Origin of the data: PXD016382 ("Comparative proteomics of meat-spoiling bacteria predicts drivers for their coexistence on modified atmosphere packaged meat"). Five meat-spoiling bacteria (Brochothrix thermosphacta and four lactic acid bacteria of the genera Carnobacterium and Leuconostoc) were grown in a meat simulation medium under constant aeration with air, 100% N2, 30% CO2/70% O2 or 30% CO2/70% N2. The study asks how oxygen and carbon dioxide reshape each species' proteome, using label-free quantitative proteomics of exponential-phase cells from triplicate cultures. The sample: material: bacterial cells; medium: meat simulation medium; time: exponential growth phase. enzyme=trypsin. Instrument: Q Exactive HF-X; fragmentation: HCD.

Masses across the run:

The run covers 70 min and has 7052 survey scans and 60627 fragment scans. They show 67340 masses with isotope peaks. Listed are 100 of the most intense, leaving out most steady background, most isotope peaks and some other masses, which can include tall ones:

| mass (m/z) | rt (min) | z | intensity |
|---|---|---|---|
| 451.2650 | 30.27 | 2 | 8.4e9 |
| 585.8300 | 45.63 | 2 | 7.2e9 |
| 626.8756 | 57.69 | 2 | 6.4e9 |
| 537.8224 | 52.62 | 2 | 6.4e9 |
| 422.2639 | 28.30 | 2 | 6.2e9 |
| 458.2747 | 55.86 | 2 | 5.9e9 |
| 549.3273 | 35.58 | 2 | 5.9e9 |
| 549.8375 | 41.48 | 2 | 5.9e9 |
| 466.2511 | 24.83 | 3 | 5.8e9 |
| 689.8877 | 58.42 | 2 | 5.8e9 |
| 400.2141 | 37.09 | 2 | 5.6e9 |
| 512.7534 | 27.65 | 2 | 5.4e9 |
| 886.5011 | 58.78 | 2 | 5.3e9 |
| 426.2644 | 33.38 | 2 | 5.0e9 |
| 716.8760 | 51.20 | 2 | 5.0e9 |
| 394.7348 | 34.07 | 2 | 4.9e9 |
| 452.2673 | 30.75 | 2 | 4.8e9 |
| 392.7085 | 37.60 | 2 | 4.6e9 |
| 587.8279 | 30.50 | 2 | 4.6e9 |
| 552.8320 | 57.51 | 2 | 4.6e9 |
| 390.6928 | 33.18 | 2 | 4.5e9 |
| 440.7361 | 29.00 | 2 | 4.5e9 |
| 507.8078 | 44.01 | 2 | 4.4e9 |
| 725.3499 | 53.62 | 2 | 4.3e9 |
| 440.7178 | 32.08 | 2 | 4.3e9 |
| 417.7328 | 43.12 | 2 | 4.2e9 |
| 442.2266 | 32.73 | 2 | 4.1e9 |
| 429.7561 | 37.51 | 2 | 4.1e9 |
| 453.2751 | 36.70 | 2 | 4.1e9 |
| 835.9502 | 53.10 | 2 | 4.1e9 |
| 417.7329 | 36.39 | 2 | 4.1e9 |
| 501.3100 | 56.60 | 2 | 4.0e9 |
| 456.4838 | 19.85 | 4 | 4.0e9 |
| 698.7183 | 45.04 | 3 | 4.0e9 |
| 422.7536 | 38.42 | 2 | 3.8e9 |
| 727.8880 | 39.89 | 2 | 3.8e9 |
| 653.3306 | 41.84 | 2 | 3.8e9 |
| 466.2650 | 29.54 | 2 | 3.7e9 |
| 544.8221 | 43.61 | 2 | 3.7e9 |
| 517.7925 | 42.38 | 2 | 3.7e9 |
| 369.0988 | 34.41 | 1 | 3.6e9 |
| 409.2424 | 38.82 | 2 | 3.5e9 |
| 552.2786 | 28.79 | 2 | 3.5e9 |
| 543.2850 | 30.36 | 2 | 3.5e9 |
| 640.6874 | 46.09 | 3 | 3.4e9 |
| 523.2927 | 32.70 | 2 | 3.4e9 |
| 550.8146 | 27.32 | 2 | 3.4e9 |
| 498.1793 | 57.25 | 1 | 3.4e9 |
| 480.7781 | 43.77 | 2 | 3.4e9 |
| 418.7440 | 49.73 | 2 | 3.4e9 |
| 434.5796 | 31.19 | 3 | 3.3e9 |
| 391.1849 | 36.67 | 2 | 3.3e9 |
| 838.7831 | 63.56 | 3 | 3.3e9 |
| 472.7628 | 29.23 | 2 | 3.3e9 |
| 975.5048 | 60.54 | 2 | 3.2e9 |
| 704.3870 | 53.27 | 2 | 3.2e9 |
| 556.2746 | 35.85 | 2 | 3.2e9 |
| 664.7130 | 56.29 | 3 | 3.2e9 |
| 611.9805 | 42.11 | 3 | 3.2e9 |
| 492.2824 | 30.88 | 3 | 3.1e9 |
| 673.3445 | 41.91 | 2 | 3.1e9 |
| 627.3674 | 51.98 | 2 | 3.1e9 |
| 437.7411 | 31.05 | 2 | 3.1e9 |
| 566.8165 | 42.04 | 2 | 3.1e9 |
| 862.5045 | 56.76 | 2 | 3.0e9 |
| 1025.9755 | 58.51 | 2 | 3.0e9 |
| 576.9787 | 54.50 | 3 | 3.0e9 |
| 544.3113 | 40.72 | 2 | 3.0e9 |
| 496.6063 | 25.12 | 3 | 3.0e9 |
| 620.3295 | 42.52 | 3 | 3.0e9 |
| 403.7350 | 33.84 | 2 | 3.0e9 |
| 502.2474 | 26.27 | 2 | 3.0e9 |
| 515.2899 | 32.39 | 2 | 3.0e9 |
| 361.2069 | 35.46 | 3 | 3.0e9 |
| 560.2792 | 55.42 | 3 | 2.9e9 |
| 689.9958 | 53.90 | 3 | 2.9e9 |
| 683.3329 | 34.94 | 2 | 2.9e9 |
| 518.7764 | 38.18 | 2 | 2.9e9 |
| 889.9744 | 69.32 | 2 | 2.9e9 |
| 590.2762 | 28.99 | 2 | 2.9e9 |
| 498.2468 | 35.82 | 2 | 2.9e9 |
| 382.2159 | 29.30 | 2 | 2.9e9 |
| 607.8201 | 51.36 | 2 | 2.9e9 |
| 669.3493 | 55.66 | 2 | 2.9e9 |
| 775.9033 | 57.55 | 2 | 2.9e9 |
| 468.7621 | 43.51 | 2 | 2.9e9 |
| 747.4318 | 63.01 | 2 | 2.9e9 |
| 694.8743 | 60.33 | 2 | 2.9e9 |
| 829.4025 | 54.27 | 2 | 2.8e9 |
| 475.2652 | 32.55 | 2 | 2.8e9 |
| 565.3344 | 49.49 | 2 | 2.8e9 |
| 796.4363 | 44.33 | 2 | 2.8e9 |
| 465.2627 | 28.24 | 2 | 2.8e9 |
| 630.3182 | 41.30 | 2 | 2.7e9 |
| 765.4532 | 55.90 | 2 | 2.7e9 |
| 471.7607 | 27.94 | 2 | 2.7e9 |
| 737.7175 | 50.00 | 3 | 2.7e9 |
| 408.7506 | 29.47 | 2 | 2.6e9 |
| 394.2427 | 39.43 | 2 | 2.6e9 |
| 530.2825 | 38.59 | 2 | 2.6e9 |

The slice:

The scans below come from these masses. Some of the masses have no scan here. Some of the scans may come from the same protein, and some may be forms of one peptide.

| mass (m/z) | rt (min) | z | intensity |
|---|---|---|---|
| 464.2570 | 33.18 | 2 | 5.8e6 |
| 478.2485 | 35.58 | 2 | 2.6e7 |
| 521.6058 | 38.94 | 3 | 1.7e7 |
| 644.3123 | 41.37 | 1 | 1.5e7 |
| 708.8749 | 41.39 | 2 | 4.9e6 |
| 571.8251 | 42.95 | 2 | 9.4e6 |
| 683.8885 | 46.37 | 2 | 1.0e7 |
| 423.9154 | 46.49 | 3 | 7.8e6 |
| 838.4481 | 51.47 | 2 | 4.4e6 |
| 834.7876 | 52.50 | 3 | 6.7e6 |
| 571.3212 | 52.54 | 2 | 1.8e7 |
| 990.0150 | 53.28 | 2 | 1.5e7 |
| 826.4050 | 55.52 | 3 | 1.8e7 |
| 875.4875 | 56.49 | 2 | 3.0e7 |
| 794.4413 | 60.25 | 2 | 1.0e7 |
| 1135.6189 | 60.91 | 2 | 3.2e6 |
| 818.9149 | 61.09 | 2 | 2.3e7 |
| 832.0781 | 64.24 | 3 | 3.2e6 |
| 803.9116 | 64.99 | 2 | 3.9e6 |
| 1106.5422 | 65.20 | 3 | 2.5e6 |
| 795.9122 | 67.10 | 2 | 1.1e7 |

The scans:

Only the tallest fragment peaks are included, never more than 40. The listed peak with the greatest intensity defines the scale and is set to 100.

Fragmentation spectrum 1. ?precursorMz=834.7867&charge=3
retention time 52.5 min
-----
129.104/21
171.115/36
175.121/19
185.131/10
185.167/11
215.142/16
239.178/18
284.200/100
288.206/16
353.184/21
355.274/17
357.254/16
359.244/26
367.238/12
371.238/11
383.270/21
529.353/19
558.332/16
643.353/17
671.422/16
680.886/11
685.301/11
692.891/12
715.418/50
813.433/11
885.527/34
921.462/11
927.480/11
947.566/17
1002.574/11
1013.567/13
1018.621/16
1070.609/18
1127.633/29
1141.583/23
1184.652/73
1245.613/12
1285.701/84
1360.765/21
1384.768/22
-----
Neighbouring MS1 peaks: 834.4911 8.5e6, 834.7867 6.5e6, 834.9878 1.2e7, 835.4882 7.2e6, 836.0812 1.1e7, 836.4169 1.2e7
Marked peaks: b2+ at 171.115 | b11+ at 1141.583 | y1-H2O+ at 129.104 | y13+ at 1360.765 | y8+ at 947.566 | y5+ at 558.332 | y3+ at 357.254 | y6+ at 671.422 | y13++ at 680.886 | b8+ at 813.433 | b9+ at 927.480
Rank 1: LGSAKPMQNVDPSSAALYISNPLK isolated at M+1 (probable)

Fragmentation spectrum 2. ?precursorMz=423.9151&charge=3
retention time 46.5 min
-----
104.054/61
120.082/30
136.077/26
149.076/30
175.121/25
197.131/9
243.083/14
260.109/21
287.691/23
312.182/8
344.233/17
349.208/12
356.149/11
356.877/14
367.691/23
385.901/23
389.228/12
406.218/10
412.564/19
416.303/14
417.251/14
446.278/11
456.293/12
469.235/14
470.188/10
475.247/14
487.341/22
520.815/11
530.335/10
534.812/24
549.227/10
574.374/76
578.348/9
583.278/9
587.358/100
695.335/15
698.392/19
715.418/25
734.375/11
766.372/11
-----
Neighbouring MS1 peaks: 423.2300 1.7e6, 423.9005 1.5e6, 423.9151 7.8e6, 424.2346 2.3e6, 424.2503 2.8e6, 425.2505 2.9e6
Marked peaks: y5+ at 574.374 | y10+++ at 385.901 | y5++ at 287.691 | y4+ at 487.341 | y6++ at 344.233 | internal-PEEL at 469.235 | y3+ at 416.303 | y8-H2O++ at 456.293 | b7-NH3+ at 766.372 | internal-PEE at 356.149 | y9-H2O++ at 520.815 | y10++ at 578.348 | b5+ at 583.278
Rank 1: NPEELISALRK (secure)

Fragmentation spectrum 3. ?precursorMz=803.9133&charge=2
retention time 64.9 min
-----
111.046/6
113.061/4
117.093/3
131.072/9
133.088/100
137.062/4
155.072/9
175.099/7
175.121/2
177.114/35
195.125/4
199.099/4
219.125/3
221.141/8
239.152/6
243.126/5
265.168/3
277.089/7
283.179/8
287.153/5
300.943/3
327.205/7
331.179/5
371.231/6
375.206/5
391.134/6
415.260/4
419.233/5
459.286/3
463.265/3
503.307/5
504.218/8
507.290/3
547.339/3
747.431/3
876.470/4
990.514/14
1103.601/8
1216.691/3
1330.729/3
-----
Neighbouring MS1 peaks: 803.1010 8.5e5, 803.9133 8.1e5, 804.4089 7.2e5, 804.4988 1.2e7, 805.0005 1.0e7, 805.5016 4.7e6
Marked peaks: y8+ at 990.514 | b4+ at 504.218 | y9+ at 1103.601 | b2+ at 277.089 | b3+ at 391.134 | y7+ at 876.470 | y6+ at 747.431 | y10+ at 1216.691 | y11+ at 1330.729 | y1+ at 175.121
Rank 1: M[Oxidation]ENLINEMLNLTR (secure)

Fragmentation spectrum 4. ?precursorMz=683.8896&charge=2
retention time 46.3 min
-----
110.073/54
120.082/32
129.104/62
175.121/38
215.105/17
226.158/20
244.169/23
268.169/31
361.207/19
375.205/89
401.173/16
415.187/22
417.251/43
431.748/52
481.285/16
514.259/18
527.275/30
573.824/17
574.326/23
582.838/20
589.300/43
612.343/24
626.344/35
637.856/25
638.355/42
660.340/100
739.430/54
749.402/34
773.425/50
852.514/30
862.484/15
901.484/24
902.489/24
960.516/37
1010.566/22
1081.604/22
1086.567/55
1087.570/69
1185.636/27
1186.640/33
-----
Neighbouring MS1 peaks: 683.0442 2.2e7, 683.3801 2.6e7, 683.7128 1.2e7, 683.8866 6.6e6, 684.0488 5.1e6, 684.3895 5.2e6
Marked peaks: imm. H at 110.073 | y7+ at 739.430 | y1+ at 175.121 | y6+ at 626.344 | y8+ at 852.514 | y5+ at 527.275 | internal-DADL at 415.187 | b5+ at 514.259 | b2+ at 215.105 | b4+ at 401.173
Rank 1: VDADLIIVGAHSR isolated at M+1 (probable)
Likely interfering peptide: KPDLSAHLVGQQIAGDLER, 3+, precursor 683.05. Ions: b2+ at 226.158 | y3+ at 417.251 | y5+ at 589.300 | b6+ at 612.343 | y6+ at 660.340 | b7+ at 749.402 | y7+ at 773.425 | b8+ at 862.484 | y8+ at 901.484 | y10+ at 1086.567 | y11+ at 1185.636

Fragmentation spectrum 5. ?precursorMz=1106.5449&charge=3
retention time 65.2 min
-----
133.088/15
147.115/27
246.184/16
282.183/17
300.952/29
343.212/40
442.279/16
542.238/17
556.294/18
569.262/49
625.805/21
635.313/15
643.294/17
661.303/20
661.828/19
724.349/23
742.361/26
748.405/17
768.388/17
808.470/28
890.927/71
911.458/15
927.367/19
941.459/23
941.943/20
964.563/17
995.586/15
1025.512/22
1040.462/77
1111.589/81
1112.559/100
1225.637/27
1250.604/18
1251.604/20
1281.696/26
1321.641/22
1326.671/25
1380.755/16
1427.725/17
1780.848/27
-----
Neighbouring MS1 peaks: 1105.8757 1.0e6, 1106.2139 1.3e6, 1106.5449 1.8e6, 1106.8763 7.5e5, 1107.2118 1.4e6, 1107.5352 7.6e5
Marked peaks: b8+ at 1040.462 | y18++ at 890.927 | b9++ at 569.262 | y8+ at 808.470 | y18+ at 1780.848 | y1+ at 147.115 | y19++ at 941.459 | b11+ at 1321.641 | b10++ at 625.805 | b10+ 13C at 1251.604 | b10+ at 1250.604 | y10+ at 964.563 | internal-PIA at 282.183 | b13++ at 768.388 | y2+ at 246.184
Rank 1: DLMHWEDLPIALTPGDSEDTDGVFSGSAIVK isolated at M+2 (probable)

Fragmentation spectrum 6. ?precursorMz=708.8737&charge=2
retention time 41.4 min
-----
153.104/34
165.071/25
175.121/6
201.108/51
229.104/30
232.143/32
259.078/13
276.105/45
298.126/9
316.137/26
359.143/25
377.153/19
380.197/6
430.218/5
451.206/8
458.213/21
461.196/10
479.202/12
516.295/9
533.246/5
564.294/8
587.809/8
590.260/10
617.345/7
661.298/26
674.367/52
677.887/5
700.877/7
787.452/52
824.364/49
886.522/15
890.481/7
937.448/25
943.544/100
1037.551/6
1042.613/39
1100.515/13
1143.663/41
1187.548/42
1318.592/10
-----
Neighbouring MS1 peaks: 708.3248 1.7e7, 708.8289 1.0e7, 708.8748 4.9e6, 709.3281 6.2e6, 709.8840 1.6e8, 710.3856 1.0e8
Marked peaks: y10++ at 587.809 | y8+ at 890.481 | y9+ at 1037.551 | y1+ at 175.121 | b3+ at 380.197
Rank 1: EIHFALSQTTNR (favoured)

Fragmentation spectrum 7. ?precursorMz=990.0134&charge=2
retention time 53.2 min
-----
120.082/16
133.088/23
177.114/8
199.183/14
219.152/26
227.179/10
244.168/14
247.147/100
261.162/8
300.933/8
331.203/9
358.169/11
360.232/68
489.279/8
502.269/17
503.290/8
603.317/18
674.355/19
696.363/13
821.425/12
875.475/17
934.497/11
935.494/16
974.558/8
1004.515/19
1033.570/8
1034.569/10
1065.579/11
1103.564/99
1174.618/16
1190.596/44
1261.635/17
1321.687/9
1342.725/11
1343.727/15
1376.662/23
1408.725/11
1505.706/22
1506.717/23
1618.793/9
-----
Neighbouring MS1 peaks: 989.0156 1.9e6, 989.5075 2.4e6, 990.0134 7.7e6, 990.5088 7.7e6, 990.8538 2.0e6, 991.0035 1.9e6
Marked peaks: b2+ at 247.147 | y11+ at 1103.564 | b3+ at 360.232 | y12+ at 1190.596 | a2+ at 219.152 | y14+ at 1376.662 | y15+ 13C at 1506.717 | y15+ at 1505.706 | y7+ at 674.355 | y6+ at 603.317 | y13+ at 1261.635 | y5+ at 502.269 | imm. F at 120.082 | y2+ at 244.168 | internal-II-CO at 199.183 | y8+ at 821.425 | internal-II at 227.179 | y16+ at 1618.793 | y3+ at 331.203 | internal-FI at 261.162 | internal-FIIE at 503.290
Rank 1: VFIIEDASPNAFATGNSPK isolated at M+1 (secure)

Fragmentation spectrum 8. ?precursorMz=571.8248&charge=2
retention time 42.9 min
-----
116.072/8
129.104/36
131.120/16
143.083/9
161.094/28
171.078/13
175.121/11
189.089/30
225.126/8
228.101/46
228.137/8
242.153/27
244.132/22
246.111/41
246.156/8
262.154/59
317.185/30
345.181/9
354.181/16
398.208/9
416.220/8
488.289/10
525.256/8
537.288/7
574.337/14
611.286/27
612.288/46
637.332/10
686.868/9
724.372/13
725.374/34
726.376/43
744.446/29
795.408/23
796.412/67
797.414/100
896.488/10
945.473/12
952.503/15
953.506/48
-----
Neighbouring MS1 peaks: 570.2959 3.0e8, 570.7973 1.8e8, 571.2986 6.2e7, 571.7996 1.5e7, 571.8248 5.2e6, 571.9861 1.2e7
Marked peaks: y7+ at 744.446 | y5+ at 574.337 | y1+ at 175.121
Rank 1: GGNGLGLSIAQR (probable)

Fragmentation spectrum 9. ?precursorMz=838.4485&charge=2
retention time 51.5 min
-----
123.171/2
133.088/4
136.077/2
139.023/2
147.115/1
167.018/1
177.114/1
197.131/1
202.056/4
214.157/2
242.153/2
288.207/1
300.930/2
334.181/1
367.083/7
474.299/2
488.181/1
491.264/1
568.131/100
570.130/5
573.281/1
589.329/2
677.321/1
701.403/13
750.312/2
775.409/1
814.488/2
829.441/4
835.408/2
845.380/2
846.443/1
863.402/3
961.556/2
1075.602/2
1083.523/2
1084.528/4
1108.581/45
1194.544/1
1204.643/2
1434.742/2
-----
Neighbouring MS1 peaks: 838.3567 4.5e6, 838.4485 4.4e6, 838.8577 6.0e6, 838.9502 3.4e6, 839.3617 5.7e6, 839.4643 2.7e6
Marked peaks: y6+ at 701.403 | precursor-H2O++ at 829.441 | y7+ at 814.488 | a2+ at 214.157 | b7-NH3+ at 845.380 | y9+ at 1075.602 | y12+ at 1434.742 | b2+ at 242.153 | y8+ at 961.556 | y10+ at 1204.643 | y4+ at 491.264
Rank 1: QLTEENFIPITNTR (probable)

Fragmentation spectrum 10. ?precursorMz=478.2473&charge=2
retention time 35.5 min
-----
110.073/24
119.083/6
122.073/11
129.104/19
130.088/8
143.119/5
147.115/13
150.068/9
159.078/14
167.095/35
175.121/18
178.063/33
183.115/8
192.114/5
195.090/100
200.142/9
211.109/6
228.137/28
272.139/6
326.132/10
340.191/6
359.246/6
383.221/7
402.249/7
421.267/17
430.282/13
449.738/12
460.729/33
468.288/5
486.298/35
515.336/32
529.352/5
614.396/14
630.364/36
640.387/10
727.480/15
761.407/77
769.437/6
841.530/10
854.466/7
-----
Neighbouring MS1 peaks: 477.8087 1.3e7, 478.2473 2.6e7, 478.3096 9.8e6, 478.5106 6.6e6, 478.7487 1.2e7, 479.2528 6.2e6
Marked peaks: b2+ at 195.090 | y6+ at 761.407 | y5+ at 630.364 | a2+ at 167.095 | y4+ at 515.336 | internal-LN at 228.137 | imm. H at 110.073 | y1+ at 175.121 | y7++ at 449.738 | b3+ at 326.132 | internal-LN-CO at 200.142 | y3+ at 402.249 | y2-NH3+ at 272.139
Rank 1: GHMDLLNR (secure)

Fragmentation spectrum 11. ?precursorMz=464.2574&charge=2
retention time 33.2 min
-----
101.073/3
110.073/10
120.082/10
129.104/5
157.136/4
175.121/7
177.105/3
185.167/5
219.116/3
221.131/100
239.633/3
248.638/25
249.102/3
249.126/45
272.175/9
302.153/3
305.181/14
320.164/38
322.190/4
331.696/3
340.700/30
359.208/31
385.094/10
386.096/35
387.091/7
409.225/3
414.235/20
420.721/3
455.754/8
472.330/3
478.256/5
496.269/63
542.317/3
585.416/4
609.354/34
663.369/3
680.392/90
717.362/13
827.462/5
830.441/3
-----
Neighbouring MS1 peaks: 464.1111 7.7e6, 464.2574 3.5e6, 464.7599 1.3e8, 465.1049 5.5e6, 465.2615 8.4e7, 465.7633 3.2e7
Marked peaks: nothing assigned
Rank 1: unknown

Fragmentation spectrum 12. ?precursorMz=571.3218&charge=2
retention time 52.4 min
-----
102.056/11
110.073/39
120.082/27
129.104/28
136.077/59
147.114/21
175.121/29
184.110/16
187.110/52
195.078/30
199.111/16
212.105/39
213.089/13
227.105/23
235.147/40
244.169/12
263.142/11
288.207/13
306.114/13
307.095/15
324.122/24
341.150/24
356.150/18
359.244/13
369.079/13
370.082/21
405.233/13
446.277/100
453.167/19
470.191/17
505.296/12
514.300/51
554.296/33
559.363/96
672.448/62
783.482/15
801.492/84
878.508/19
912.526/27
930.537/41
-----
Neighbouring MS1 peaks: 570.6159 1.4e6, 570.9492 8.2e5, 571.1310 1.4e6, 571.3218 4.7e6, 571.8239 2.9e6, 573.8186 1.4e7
Compared with scan 2, the neutral mass is about 128.09 Da lighter. Shifted by that mass, divided by the ion's charge: that scan's y3+ to 288.207 (y2+ here), y4+ to 359.244 (y3+ here), y5+ to 446.277 (y4+ here), y10++ to 514.300 (y9++ here).
Marked peaks: y4+ at 446.277 | y5+ at 559.363 | y7+ at 801.492 | y6+ at 672.448 | y9++ at 514.300 | y8+ at 930.537 | b2+ at 212.105 | b2-NH3+ at 195.078 | y1+ at 175.121 | y8-H2O+ at 912.526 | b3-NH3+ at 324.122 | b3+ at 341.150 | internal-PE at 227.105 | b4-NH3+ at 453.167 | internal-PEE at 356.150 | b4+ at 470.191 | internal-PE-CO at 199.111 | a2+ at 184.110 | y7-H2O+ at 783.482 | y3+ at 359.244 | y2+ at 288.207 | y9-H2O++ at 505.296 | imm. E at 102.056
Rank 1: NPEELISALR (secure)

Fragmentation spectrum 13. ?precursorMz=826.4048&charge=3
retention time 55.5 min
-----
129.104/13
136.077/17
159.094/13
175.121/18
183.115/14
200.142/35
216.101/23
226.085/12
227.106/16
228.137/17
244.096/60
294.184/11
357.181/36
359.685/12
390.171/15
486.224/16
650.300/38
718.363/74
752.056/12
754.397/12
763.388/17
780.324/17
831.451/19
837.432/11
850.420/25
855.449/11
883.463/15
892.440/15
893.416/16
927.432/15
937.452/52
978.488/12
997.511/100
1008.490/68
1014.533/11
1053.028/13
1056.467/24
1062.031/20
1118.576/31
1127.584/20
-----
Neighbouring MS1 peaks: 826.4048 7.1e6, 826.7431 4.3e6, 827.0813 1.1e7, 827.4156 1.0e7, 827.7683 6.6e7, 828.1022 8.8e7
Marked peaks: y9+ at 1008.490 | y8+ at 937.452 | y5+ at 650.300 | y7+ at 850.420 | y1+ at 175.121 | y6+ at 763.388 | b8+ at 927.432 | imm. W at 159.094
Rank 1: WGKDEPDVLNDSIASSLSEMQR (probable)
Likely interfering peptide: NELEPLASVDKNIYLMDETER, 3+, precursor 827.08. Ions: b2+ at 244.096 | b3+ at 357.181 | b4+ at 486.224 | y6+ at 780.324 | y7+ at 893.416

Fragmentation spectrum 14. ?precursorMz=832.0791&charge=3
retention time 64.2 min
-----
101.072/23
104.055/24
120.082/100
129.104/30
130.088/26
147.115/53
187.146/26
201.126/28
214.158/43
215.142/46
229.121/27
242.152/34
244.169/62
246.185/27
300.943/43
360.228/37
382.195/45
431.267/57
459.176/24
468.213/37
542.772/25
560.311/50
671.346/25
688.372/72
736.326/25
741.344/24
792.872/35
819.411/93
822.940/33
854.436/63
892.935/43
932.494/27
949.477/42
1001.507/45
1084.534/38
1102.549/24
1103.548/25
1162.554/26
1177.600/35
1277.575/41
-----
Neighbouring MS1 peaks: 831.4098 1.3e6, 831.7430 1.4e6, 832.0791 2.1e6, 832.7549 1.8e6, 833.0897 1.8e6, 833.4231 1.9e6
Marked peaks: imm. F at 120.082 | y7+ at 819.411 | y6+ at 688.372 | b7+ at 854.436 | y4+ at 431.267 | y1+ at 147.115 | y5+ at 560.311 | internal-TL at 215.142 | b8+ at 1001.507 | b3+ at 382.195 | y11+ at 1277.575 | b9-H2O+ at 1084.534 | y3+ at 360.228 | y1-H2O+ at 129.104 | internal-LD-CO at 201.126 | y2+ at 246.185 | y8+ at 932.494 | internal-LD at 229.121 | y1-NH3+ at 130.088 | internal-TL-CO at 187.146 | y10+ at 1162.554 | y6-NH3+ at 671.346 | b9+ 13C at 1103.548 | b9-H2O++ at 542.772 | b9+ at 1102.549 | b6+ at 741.344 | imm. M at 104.055 | internal-LDDD at 459.176 | imm. Q at 101.072
Rank 1: MIHPDFIFTLDDDLMQEANVK isolated at M+2 (secure)

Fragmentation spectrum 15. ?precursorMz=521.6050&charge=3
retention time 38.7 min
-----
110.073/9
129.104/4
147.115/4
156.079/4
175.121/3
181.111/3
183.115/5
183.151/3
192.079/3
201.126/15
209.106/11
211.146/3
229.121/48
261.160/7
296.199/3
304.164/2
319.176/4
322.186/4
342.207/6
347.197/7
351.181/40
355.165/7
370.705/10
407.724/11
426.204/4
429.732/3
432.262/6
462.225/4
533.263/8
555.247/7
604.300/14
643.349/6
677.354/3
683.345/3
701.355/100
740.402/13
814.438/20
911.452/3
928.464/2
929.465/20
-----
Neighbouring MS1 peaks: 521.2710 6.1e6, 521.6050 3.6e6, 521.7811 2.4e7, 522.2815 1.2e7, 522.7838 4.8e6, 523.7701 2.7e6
Marked peaks: y6+ at 740.402 | b2+ at 209.106 | y6++ at 370.705 | imm. H at 110.073 | y5+ at 643.349 | y1+ at 175.121 | a2+ at 181.111 | y11++ at 677.354 | y2+ at 304.164
Rank 1: AHLFDTHPPIEER isolated at M+1 (probable)

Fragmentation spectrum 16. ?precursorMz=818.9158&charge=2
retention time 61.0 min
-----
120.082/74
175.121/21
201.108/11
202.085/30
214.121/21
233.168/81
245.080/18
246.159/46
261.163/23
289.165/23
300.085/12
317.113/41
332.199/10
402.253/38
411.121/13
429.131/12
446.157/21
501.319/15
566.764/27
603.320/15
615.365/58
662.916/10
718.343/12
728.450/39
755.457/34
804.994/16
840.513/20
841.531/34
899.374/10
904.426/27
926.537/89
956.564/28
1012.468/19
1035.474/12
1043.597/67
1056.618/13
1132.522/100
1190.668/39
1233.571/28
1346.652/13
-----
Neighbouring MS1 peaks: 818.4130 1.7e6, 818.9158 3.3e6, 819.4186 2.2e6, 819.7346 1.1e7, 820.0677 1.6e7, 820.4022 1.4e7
Marked peaks: imm. F at 120.082 | y9+ at 1043.597 | y5+ at 615.365 | b3+ at 317.113 | y10+ at 1190.668 | y6+ at 728.450 | y3+ at 402.253 | y7+ at 841.531 | b2+ at 202.085 | y8+ at 956.564 | y2+ at 289.165 | y1+ at 175.121 | internal-NV at 214.121 | b4+ at 446.157 | internal-DE at 245.080 | y4+ at 501.319 | b3-NH3+ at 300.085 | b4-NH3+ at 429.131
Rank 1: SNDEFSDLINVLNR isolated at M+1 (secure)

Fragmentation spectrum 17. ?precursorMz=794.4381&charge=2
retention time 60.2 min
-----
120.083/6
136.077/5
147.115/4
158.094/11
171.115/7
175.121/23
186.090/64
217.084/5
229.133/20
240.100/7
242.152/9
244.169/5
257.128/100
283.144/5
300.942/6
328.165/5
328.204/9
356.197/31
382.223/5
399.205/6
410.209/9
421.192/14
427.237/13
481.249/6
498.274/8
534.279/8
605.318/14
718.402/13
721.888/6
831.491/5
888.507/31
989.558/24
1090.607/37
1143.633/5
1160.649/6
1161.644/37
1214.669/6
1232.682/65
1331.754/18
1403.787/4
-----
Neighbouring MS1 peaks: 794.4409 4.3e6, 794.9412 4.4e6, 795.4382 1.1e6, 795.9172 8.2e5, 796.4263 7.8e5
Marked peaks: b3+ at 257.128 | y12+ at 1232.682 | b2+ at 186.090 | y11+ at 1161.644 | y10+ at 1090.607 | b4+ at 356.197 | y8+ at 888.507 | y9+ at 989.558 | y1+ at 175.121 | a3+ at 229.133 | y13+ at 1331.754 | y5+ at 605.318 | y3+ at 421.192 | y6+ at 718.402 | b5+ at 427.237 | a2+ at 158.094 | internal-AAV at 242.152 | a4+ at 328.204 | b5-NH3+ at 410.209 | b6+ at 498.274 | y4+ at 534.279 | b3-NH3+ at 240.100 | internal-AV at 171.115 | b6-NH3+ at 481.249 | y12-H2O+ at 1214.669 | y7+ at 831.491 | y11-H2O+ at 1143.633
Rank 1: NAAVAATTGLIAIMDR (secure)

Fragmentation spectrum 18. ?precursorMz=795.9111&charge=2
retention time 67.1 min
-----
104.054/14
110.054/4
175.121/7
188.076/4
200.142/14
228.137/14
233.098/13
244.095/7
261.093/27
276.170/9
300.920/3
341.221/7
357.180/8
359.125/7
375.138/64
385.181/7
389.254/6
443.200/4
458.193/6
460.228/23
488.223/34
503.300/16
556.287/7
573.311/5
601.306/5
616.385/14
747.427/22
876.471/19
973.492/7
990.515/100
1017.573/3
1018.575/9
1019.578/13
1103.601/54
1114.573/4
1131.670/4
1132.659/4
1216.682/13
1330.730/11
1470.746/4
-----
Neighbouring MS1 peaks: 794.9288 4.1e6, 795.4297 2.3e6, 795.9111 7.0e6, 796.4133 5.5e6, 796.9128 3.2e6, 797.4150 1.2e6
Against scan 3, this peptide measures about 16.00 Da lighter. Recurring here: scan 3's y1+, y6+, y7+, y8+, y9+, y10+ and y11+. Shifted by that mass: that scan's b3+ to 375.138, b4+ to 488.223.
Marked peaks: y8+ at 990.515 | b3+ at 375.138 | y9+ at 1103.601 | b4+ at 488.223 | b2+ at 261.093 | a4+ at 460.228 | y6+ at 747.427 | y7+ at 876.471 | y4+ at 503.300 | internal-NL at 228.137 | internal-NL-CO at 200.142 | imm. M at 104.054 | y5+ at 616.385 | y10+ at 1216.682 | a2+ at 233.098 | y11+ at 1330.730 | y2+ at 276.170 | internal-ENL at 357.180 | y1+ at 175.121 | y8-NH3+ at 973.492 | internal-NLI at 341.221 | internal-EN at 244.095 | y3+ at 389.254 | b5+ at 601.306 | a5+ at 573.311
Rank 1: MENLINEMLNLTR (secure)

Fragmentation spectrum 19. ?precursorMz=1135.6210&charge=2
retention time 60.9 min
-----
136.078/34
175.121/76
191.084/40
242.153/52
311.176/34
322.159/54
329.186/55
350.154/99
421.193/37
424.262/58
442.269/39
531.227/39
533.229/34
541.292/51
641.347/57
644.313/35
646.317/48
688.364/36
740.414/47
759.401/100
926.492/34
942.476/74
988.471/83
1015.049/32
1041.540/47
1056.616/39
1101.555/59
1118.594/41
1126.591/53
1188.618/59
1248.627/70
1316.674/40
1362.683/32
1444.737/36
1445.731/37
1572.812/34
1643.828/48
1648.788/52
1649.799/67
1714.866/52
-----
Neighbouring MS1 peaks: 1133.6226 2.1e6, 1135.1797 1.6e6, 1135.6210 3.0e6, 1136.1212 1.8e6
Marked peaks: y1+ at 175.121 | y8+ at 942.476 | y10+ at 1188.618 | b4-H2O+ at 424.262 | y5+ at 641.347 | b3+ at 329.186 | precursor-NH3++ at 1126.591 | y15+ at 1714.866 | b2+ at 242.153 | y14+ at 1643.828 | y6+ at 740.414 | y9+ at 1041.540 | y11+ at 1316.674 | b4+ at 442.269 | y12+ 13C at 1445.731 | y12+ at 1444.737 | y13+ at 1572.812 | b3-H2O+ at 311.176
Rank 1: LQSLIAAQQQFVSDVSHELR isolated at M+1 (secure)

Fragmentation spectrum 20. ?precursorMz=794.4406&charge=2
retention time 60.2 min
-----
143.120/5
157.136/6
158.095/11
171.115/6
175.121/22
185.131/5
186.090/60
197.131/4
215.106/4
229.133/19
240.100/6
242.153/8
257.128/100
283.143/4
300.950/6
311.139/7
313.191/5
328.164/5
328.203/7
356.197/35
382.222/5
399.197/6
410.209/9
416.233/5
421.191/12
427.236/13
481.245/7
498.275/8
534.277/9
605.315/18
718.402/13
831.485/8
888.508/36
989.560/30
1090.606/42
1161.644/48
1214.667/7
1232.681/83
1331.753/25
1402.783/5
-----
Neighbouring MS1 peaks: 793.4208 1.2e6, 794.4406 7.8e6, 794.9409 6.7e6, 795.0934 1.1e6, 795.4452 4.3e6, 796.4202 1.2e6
Same precursor as scan 17 and at about the same time. The peaks in common include that scan's y6+, y7+, y8+, y9+, y10+, y11+, y12+ and y13+.
Marked peaks: b3+ at 257.128 | y12+ at 1232.681 | b2+ at 186.090 | y11+ at 1161.644 | y10+ at 1090.606 | y8+ at 888.508 | b4+ at 356.197 | y9+ at 989.560 | y13+ at 1331.753 | y1+ at 175.121 | a3+ at 229.133 | y5+ at 605.315 | y6+ at 718.402 | b5+ at 427.236 | y3+ at 421.191 | a2+ at 158.095 | y4+ at 534.277 | b5-NH3+ at 410.209 | internal-AAV at 242.153 | y7+ at 831.485 | b6+ at 498.275 | a4+ at 328.203 | b6-NH3+ at 481.245 | y12-H2O+ at 1214.667 | b3-NH3+ at 240.100 | internal-AV at 171.115 | internal-IA-CO at 157.136 | internal-IA at 185.131 | y14+ at 1402.783 | internal-AV-CO at 143.120 | internal-AAVA at 313.191
Rank 1: NAAVAATTGLIAIMDR (secure)

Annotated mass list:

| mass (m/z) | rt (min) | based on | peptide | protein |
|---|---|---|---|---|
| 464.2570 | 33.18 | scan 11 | not assigned | - |
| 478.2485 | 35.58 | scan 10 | GHMDLLNR | histidine kinase (A0AB35FX45) |
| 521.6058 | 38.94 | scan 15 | AHLFDTHPPIEER isolated at M+1 | htpX |
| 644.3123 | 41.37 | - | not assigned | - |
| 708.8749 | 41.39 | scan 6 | EIHFALSQTTNR (uncertain) | histidine kinase (A0AB35FX45), if the peptide is right |
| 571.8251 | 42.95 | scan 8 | GGNGLGLSIAQR | histidine kinase (A0AB35FX45) |
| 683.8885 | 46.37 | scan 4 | VDADLIIVGAHSR isolated at M+1 | Universal stress protein (A0AB35FY81) |
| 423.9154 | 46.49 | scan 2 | NPEELISALRK | htpX |
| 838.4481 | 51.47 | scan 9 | QLTEENFIPITNTR | Sucrose-6-phosphate hydrolase (A0AB35FYX9) |
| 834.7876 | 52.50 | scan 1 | LGSAKPMQNVDPSSAALYISNPLK isolated at M+1 | htpX |
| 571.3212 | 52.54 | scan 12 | NPEELISALR | htpX |
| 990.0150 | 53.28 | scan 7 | VFIIEDASPNAFATGNSPK isolated at M+1 | htpX |
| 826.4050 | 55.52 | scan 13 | WGKDEPDVLNDSIASSLSEMQR | histidine kinase (A0AB35FX45) |
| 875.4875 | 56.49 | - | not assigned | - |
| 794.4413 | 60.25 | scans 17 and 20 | NAAVAATTGLIAIMDR | htpX |
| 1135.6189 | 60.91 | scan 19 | LQSLIAAQQQFVSDVSHELR isolated at M+1 | histidine kinase (A0AB35FX45) |
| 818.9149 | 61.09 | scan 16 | SNDEFSDLINVLNR isolated at M+1 | histidine kinase (A0AB35FX45) |
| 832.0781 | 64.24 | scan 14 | MIHPDFIFTLDDDLMQEANVK isolated at M+2 | histidine kinase (A0AB35FX45) |
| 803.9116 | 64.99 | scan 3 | M[Oxidation]ENLINEMLNLTR | histidine kinase (A0AB35FX45) |
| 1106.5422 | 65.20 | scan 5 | DLMHWEDLPIALTPGDSEDTDGVFSGSAIVK isolated at M+2 | Sucrose-6-phosphate hydrolase (A0AB35FYX9) |
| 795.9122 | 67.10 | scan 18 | MENLINEMLNLTR | histidine kinase (A0AB35FX45) |

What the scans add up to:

- Scans 1, 2, 7, 12, 15, 17 and 20: 6 peptides of Protease HtpX homolog (htpX, A0AB35FZ12). These scans cover residues 101-135, 243-277 and 280-292 of its 299 residues.
- Scans 3, 8, 10, 13, 14, 16, 18 and 19: 7 peptides of histidine kinase (KII88_01640, A0AB35FX45). These scans cover residues 110-123, 128-147, 155-197, 225-245 and 318-329 of its 368 residues. Scan 6 may belong here too.
- Scans 5 and 9: 2 peptides of Sucrose-6-phosphate hydrolase (KII88_04710, A0AB35FYX9). These scans cover residues 4-17 and 69-99 of its 474 residues.